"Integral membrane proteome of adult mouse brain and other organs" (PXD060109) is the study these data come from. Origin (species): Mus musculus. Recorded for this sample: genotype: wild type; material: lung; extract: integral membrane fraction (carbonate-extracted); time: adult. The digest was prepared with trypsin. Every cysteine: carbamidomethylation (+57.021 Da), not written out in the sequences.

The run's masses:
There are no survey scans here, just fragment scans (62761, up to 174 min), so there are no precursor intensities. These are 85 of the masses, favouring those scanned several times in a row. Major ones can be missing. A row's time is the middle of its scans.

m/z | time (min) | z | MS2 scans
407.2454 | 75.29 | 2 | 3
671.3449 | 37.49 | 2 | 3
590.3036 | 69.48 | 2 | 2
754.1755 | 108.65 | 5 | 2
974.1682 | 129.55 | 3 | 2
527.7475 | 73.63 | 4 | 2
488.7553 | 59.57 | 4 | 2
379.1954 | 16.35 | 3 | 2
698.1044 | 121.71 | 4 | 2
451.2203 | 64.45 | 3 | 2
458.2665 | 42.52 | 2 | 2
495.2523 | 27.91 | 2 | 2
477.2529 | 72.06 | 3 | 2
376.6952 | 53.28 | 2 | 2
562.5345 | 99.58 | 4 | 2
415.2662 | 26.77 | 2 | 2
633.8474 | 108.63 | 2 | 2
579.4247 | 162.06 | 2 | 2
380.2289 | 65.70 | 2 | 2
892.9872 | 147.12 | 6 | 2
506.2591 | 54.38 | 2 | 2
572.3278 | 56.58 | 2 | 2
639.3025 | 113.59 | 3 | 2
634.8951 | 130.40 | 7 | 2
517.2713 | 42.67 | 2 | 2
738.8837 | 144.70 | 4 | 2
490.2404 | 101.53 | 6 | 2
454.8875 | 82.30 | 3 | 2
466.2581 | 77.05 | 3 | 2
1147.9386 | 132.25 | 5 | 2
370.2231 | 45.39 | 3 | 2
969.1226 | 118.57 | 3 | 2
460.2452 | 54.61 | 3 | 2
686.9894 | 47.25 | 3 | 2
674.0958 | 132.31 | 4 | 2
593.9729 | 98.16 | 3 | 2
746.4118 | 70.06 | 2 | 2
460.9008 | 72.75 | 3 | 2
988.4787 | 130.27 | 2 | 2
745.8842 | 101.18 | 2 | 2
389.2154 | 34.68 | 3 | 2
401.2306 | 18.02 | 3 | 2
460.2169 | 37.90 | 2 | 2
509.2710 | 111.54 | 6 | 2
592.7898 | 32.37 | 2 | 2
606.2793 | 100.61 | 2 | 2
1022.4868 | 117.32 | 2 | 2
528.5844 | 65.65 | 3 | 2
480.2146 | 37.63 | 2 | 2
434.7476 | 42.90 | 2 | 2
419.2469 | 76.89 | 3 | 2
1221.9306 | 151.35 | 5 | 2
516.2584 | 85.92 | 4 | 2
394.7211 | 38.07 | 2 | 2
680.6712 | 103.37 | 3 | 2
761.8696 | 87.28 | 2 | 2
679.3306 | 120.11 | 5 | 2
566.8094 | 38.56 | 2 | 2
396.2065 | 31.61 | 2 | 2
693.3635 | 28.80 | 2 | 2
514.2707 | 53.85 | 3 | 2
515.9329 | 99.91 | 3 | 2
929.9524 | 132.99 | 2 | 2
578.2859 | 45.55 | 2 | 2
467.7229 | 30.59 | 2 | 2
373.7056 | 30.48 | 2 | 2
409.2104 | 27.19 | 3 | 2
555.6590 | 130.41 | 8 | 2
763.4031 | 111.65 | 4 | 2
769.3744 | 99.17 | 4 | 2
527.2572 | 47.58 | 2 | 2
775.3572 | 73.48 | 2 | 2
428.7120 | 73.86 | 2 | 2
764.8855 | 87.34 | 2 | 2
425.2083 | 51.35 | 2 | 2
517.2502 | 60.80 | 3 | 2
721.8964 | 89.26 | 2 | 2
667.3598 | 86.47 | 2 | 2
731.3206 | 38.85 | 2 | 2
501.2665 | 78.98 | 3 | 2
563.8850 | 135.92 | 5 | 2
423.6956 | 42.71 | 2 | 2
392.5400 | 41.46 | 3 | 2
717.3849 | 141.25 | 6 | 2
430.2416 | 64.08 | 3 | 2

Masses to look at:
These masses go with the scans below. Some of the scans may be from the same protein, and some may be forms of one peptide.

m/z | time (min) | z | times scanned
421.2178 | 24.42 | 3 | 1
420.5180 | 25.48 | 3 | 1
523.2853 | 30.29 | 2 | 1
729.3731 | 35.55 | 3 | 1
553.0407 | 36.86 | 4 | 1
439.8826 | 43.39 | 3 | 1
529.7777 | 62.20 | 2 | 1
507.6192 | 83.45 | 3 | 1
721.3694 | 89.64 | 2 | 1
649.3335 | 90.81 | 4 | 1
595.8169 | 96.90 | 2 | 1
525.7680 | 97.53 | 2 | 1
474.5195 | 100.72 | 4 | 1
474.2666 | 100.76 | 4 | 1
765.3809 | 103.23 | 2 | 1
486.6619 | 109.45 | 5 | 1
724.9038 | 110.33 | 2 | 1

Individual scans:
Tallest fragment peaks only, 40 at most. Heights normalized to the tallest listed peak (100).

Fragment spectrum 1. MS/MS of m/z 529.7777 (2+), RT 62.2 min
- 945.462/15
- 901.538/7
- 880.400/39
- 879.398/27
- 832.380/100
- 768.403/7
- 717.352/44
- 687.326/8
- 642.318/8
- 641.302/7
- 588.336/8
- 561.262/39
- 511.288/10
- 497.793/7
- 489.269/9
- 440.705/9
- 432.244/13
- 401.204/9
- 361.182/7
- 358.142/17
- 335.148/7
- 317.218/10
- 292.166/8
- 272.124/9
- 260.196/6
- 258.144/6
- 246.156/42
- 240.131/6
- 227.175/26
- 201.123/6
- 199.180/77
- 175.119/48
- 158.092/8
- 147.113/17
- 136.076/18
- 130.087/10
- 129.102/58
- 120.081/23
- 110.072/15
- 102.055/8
Explained peaks: {"y1": 175.12, "y2": 246.16, "y3": 361.18, "y5": 561.26, "y7": 717.35, "y8": 832.38, "y9": 945.46, "b2": 227.18, "y1-NH3": 158.09, "y6-H2O": 642.32, "a2": 199.18, "internal DGV": 272.12, "Imm-E": 102.06}
Peptide call: LLDGVAEDAR
Conf.: secure
Runners-up: -

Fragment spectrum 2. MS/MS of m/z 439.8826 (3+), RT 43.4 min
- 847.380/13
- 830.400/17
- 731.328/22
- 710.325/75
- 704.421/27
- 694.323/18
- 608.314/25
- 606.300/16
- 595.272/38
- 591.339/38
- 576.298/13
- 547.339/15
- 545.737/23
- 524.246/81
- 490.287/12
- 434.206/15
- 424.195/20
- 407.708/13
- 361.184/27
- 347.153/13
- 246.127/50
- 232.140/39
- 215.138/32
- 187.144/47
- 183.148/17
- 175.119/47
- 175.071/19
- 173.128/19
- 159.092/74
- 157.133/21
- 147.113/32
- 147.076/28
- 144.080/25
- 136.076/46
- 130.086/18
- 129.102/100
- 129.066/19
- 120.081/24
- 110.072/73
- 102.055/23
Explained peaks: {"y1": 175.12, "y2": 232.14, "y3": 361.18, "y4": 524.25, "y5": 710.33, "y6": 847.38, "y6++": 424.20, "y8++": 545.74, "y9++": 595.27, "b5": 608.31, "y5-NH3++": 347.15, "precursor-NH3+++": 434.21, "Imm-E": 102.06, "Imm-H": 110.07, "Imm-Y": 136.08, "Imm-W": 159.09}
Peptide call: KVNEHWYEGR
Conf.: secure
Runners-up: -

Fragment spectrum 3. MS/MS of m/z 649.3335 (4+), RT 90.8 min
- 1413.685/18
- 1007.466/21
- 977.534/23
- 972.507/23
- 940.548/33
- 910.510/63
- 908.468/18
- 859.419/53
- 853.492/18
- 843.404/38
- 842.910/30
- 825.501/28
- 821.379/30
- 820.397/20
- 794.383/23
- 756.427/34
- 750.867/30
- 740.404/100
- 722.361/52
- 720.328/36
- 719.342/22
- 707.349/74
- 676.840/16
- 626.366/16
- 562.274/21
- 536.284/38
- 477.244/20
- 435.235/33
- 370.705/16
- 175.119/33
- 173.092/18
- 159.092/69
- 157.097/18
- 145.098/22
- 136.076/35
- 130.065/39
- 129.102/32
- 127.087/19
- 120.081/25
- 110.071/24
Explained peaks: {"y1": 175.12, "y3": 435.24, "y4": 536.28, "y5": 722.36, "y6": 859.42, "y7": 972.51, "y11": 1413.69, "y11++": 707.35, "y12++": 750.87, "y13++": 794.38, "y14++": 842.91, "y14+++": 562.27, "b2": 173.09, "b6": 626.37, "b7": 740.40, "b7++": 370.71, "b8": 853.49, "b9": 910.51, "a2": 145.10, "a8": 825.50, "Imm-H": 110.07, "Imm-Y": 136.08, "Imm-W": 159.09, "y14++ isotope": 843.40}
Peptide call: ATSRPINLGPSSPNTEIHWTPYR
Conf.: secure
Runners-up: -

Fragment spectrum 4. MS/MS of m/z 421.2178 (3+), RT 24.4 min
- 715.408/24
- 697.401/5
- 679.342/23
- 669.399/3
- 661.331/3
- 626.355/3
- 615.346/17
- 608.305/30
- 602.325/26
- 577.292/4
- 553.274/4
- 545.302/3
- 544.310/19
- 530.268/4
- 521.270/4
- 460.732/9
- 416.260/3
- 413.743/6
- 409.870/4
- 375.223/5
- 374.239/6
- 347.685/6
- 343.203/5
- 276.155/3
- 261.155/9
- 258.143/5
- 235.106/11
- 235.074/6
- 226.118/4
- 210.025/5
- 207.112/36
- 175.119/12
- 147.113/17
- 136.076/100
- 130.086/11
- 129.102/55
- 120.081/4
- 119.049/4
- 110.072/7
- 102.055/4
Explained peaks: {"y1": 175.12, "y5++": 347.69, "y7++": 460.73, "y8-NH3++": 530.27, "Imm-E": 102.06, "Imm-F": 120.08}
Peptide call: GQRPESFRER
Conf.: probable
Runners-up: -

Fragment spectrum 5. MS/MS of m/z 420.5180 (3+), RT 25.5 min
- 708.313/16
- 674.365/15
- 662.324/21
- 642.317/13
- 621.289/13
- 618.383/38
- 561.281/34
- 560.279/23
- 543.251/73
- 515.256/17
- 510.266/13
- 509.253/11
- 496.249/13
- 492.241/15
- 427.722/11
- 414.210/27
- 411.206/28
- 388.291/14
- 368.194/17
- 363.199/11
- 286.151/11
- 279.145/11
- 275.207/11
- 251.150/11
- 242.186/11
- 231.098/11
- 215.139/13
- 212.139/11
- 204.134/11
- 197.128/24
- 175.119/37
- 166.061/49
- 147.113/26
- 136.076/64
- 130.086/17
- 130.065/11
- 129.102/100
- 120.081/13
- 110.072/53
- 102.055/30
Explained peaks: {"y1": 175.12, "y3": 363.20, "y4": 492.24, "y5": 621.29, "y6": 708.31, "Imm-E": 102.06, "Imm-H": 110.07}
Peptide call: NWNHSEETSR
Conf.: secure
Runners-up: -
Apparently also in the isolation window: REQEVTELKK/3 at m/z 420.57, with y1 147.11, y2 275.21, b2 286.15, y3 388.29, b3 414.21, b4 543.25, y5 618.38, b5 642.32

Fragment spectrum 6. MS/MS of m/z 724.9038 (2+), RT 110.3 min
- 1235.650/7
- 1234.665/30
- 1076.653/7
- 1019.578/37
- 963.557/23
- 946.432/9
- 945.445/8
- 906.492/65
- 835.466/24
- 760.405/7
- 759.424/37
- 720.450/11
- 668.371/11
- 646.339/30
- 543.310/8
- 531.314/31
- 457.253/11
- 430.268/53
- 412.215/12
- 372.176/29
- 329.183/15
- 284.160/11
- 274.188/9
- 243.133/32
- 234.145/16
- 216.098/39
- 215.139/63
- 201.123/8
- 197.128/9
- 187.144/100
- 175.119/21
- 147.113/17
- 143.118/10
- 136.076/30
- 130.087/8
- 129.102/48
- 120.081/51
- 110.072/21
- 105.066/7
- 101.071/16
Explained peaks: {"y1": 147.11, "y2": 234.15, "y4": 430.27, "y5": 531.31, "y6": 646.34, "y7": 759.42, "y8": 906.49, "y9": 1019.58, "y11": 1234.67, "b2": 215.14, "b5": 543.31, "y1-H2O": 129.10, "y1-NH3": 130.09, "b2-H2O": 197.13, "b3-H2O": 284.16, "b4-H2O": 412.22, "a2": 187.14, "internal LS": 201.12, "internal SQ": 216.10, "internal LSQ": 329.18, "Imm-Q": 101.07, "Imm-F": 120.08}
Peptide call: TLSQLFIDTPVSK
Conf.: secure
Runners-up: -

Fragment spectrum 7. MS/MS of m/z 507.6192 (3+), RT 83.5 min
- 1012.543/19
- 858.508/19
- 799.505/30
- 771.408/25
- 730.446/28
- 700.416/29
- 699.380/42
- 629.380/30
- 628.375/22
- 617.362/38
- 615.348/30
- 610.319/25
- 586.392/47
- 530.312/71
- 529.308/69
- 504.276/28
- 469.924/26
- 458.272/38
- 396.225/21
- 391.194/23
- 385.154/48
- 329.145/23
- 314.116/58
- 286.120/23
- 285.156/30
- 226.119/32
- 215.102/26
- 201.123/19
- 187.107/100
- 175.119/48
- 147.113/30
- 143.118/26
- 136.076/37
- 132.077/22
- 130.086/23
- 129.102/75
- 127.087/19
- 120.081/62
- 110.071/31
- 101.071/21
Explained peaks: {"y1": 147.11, "y6": 699.38, "y9": 1012.54, "y13+++": 469.92, "y1-H2O": 129.10, "y1-NH3": 130.09, "Imm-Q": 101.07, "Imm-H": 110.07}
Peptide call: IPQAVVDVSSHLQK
Conf.: uncertain
Runners-up: -
Apparently also in the isolation window: GVQLLLSER/2 at m/z 507.80, with y1 175.12, b3 285.16, y3 391.19, y4 504.28, y5 617.36, y6 730.45, y7 858.51

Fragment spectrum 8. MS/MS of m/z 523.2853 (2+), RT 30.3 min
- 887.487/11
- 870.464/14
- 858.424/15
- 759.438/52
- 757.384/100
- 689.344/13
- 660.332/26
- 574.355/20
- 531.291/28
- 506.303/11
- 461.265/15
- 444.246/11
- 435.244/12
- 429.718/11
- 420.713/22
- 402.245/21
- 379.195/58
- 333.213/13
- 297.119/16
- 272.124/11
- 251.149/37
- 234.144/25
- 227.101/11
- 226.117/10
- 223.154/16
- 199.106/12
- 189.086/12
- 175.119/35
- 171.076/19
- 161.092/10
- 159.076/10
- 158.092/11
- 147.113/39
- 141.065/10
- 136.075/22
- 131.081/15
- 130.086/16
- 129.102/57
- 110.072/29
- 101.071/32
Explained peaks: {"y1": 147.11, "y2": 234.14, "y3": 333.21, "y4": 461.27, "y5": 574.36, "y7": 759.44, "y8": 887.49, "y8++": 444.25, "b2": 159.08, "y1-H2O": 129.10, "y1-NH3": 130.09, "y8-NH3": 870.46, "y8-H2O++": 435.24, "b2-H2O": 141.07, "a2": 131.08, "Imm-Q": 101.07}
Peptide call: ASQGQLQVSK
Conf.: secure
Runners-up: -

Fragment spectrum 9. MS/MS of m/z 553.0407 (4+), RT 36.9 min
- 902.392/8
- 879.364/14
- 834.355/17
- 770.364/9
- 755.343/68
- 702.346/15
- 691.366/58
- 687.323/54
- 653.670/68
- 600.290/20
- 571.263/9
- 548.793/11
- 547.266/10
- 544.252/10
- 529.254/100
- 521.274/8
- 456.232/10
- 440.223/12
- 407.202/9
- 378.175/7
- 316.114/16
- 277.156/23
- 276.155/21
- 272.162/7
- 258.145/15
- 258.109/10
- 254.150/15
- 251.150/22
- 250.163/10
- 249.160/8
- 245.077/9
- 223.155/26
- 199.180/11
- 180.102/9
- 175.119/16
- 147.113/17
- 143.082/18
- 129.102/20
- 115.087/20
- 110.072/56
Explained peaks: {"y1": 175.12, "y14++": 702.35, "y19+++": 653.67, "y20+++": 691.37, "b2": 251.15, "a2": 223.16, "Imm-H": 110.07}
Peptide call: HLGTLQRPASRPGTTETSSGR
Conf.: uncertain
Runners-up: -
Apparently also in the isolation window: ASLM[+15.9949]SAPPCR/2 at m/z 553.26, with b3 272.16, y4 529.25, y5 600.29, y6 687.32, y7 834.36

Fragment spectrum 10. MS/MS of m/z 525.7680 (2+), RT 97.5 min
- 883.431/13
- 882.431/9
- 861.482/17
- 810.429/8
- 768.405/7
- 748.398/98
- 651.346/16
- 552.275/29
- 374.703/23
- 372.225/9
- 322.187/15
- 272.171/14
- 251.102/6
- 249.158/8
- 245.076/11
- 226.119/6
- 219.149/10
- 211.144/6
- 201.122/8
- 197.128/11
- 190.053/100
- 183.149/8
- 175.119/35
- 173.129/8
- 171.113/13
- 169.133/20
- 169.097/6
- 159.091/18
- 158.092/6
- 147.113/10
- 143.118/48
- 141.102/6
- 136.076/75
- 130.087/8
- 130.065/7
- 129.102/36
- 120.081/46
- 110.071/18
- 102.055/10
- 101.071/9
Explained peaks: {"y1": 175.12, "y2": 322.19, "y4": 552.28, "y5": 651.35, "y6": 748.40, "y6++": 374.70, "y7": 861.48, "b1": 190.05, "y1-NH3": 158.09, "internal PV-CO": 169.13, "internal VT-CO": 173.13, "internal IP-CO": 183.15, "internal PV": 197.13, "internal VT": 201.12, "internal IP": 211.14, "Imm-E": 102.06, "Imm-F": 120.08}
Peptide call: [+42.0106]-M[+15.9949]IPVTEFR
Conf.: secure
Runners-up: -

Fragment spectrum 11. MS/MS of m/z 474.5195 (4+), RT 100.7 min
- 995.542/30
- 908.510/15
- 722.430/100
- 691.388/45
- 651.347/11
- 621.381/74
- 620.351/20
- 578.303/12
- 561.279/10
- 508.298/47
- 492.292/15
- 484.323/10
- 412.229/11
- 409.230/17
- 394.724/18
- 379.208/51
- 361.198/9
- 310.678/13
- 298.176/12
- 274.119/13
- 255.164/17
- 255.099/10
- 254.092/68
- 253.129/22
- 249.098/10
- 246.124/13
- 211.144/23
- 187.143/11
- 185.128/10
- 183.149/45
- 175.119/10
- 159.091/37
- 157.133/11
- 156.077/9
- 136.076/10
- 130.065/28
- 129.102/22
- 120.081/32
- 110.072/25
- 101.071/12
Explained peaks: none made
Peptide call: unknown

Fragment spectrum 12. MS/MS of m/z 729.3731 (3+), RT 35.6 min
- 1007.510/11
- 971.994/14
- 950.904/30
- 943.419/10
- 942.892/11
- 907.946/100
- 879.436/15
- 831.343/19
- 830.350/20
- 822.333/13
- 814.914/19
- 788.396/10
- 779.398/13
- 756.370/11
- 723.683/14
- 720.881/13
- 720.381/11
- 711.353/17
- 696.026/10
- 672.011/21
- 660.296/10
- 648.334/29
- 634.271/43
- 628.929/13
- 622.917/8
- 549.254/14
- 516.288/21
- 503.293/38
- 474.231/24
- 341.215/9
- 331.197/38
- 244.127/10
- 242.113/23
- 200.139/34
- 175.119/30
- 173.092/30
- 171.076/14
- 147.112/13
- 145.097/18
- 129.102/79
Explained peaks: {"y1": 147.11, "y3": 331.20, "y16++": 779.40, "y17++": 814.91, "y18++": 879.44, "y19++": 907.95, "y20++": 971.99, "y20+++": 648.33, "y21++": 1007.51, "y21+++": 672.01, "b2": 173.09, "b3": 244.13, "b16++": 756.37, "y1-H2O": 129.10, "a2": 145.10}
Peptide call: TAAKGEATAERPGEAAVASSPSK
Conf.: probable
Runners-up: -

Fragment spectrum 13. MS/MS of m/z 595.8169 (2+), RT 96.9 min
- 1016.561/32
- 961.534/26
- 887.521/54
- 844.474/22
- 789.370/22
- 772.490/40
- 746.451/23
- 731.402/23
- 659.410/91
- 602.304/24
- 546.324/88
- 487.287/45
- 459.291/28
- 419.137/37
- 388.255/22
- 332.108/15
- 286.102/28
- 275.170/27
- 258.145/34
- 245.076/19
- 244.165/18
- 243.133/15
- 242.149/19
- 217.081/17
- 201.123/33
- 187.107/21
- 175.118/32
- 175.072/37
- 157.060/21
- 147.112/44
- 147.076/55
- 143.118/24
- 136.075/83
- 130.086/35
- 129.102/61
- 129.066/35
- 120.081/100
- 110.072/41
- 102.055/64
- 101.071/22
Explained peaks: {"y1": 147.11, "y2": 275.17, "y3": 388.26, "y4": 459.29, "y5": 546.32, "y6": 659.41, "y7": 772.49, "y8": 887.52, "y9": 1016.56, "b2": 175.07, "b4": 419.14, "y1-H2O": 129.10, "y1-NH3": 130.09, "y2-NH3": 258.15, "b2-H2O": 157.06, "b3-H2O": 286.10, "a2": 147.08, "internal LS": 201.12, "internal SE": 217.08, "internal LQ": 242.15, "internal ED": 245.08, "internal SED": 332.11, "Imm-Q": 101.07, "Imm-E": 102.06}
Peptide call: SSEDLLSALQK
Conf.: secure
Runners-up: -

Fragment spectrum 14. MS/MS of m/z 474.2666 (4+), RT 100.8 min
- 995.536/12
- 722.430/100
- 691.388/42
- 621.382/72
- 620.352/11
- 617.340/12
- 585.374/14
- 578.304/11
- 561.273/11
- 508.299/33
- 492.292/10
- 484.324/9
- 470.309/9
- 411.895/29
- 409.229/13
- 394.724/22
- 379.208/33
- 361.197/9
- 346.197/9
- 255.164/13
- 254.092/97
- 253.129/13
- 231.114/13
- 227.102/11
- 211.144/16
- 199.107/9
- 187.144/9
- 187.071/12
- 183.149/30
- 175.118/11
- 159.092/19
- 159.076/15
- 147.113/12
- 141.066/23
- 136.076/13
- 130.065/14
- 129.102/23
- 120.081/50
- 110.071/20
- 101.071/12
Explained peaks: none made
Peptide call: no reliable match

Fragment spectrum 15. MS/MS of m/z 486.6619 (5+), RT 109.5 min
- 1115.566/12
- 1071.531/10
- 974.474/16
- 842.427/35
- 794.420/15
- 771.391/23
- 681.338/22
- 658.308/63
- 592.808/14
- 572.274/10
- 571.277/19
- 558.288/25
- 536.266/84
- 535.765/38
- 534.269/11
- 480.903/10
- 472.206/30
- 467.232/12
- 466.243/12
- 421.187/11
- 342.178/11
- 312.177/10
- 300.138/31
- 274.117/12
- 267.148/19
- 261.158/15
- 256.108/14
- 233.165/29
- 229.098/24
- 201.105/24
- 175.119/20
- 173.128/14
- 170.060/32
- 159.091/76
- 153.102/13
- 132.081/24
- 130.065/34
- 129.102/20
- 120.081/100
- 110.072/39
Explained peaks: {"y3": 421.19, "y4": 534.27, "y5": 681.34, "y6": 794.42, "y7++": 466.24, "y9": 1115.57, "y9++": 558.29, "b2": 261.16, "y1-H2O": 129.10, "b10-NH3++": 592.81, "a2": 233.17, "internal SHNK": 467.23, "Imm-H": 110.07, "Imm-F": 120.08}
Peptide call: LFFSHNKVEVLPSHLFLCNK
Conf.: probable
Runners-up: -
Apparently also in the isolation window: WSLPMALSVCHR/3 at m/z 486.24, with y1 175.12, b2 274.12, y2 312.18, y3 472.21, y4 571.28, y5 658.31, y6 771.39, y7 842.43

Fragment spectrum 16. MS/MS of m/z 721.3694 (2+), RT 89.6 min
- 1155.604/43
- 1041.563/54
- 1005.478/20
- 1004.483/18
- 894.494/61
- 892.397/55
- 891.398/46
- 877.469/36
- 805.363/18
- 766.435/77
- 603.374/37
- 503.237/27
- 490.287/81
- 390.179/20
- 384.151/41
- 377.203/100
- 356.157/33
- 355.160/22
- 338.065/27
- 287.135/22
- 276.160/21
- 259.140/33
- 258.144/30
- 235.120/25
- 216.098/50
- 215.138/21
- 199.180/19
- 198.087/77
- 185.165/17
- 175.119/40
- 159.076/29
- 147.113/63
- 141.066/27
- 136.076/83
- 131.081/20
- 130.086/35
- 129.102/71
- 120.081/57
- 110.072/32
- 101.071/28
Explained peaks: none made
Peptide call: none found

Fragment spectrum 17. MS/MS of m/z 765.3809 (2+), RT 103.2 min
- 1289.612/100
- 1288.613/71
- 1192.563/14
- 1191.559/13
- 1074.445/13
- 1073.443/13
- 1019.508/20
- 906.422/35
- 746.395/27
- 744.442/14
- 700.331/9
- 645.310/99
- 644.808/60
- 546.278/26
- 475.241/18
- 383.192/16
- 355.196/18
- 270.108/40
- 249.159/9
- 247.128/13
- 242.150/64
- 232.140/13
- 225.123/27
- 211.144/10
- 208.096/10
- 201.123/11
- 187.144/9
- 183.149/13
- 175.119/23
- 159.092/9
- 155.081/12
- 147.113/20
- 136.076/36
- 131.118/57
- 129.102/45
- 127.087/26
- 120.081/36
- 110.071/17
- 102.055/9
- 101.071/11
Explained peaks: {"y1": 175.12, "y2": 232.14, "y4": 475.24, "y5": 546.28, "y7": 746.40, "y8": 906.42, "y9": 1019.51, "y11": 1191.56, "y12": 1288.61, "y12++": 644.81, "b2": 242.15, "y13-NH3++": 700.33, "b2-NH3": 225.12, "internal PGD": 270.11, "internal PGDL": 383.19, "Imm-Q": 101.07, "Imm-W": 159.09, "y11 isotope": 1192.56, "y12 isotope": 1289.61}
Peptide call: LQPGDLCTVAGWGR
Conf.: secure
Runners-up: -

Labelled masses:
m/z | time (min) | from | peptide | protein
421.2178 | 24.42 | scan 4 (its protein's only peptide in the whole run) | GQRPESFRER | Tmem97 (rests on one peptide)
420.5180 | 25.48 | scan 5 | NWNHSEETSR | Sorbs3
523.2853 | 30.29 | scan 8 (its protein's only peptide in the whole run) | ASQGQLQVSK | Cd101 (rests on one peptide)
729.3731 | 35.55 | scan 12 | TAAKGEATAERPGEAAVASSPSK | Marcks
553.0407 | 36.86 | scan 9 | HLGTLQRPASRPGTTETSSGR (uncertain) | Sorbs3, if the peptide is right
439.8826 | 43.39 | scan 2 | KVNEHWYEGR | Sorbs3
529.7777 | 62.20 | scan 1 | LLDGVAEDAR | Pkd2
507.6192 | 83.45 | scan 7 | IPQAVVDVSSHLQK (uncertain) | Lrrc8c, if the peptide is right
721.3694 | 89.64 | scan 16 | unlabelled | -
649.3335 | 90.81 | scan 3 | ATSRPINLGPSSPNTEIHWTPYR | Sorbs3
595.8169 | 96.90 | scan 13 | SSEDLLSALQK | Myo6
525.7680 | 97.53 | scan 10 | [+42.0106]-M[+15.9949]IPVTEFR | Lrrc8c
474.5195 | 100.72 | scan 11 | unlabelled | -
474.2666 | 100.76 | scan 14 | unlabelled | -
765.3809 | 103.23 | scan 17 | LQPGDLCTVAGWGR | Ctsg
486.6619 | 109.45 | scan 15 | LFFSHNKVEVLPSHLFLCNK | Lrrc8c
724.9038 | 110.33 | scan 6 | TLSQLFIDTPVSK | Pkd2

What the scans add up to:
- Scans 1 and 6: 2 peptides of Polycystin-2 (Pkd2, O35245). These scans cover residues 250-262 and 882-891 of its 966 residues.
- Scans 2, 3 and 5: 3 peptides of Vinexin (Sorbs3, Q9R1Z8). These scans cover residues 255-264, 550-559 and 658-680 of its 733 residues. Scan 9 may belong here too.
- Scans 10 and 15: 2 peptides of Volume-regulated anion channel subunit LRRC8C (Lrrc8c, Q8R502). These scans cover residues 1-8 and 665-684 of its 803 residues. Scan 7 may belong here too.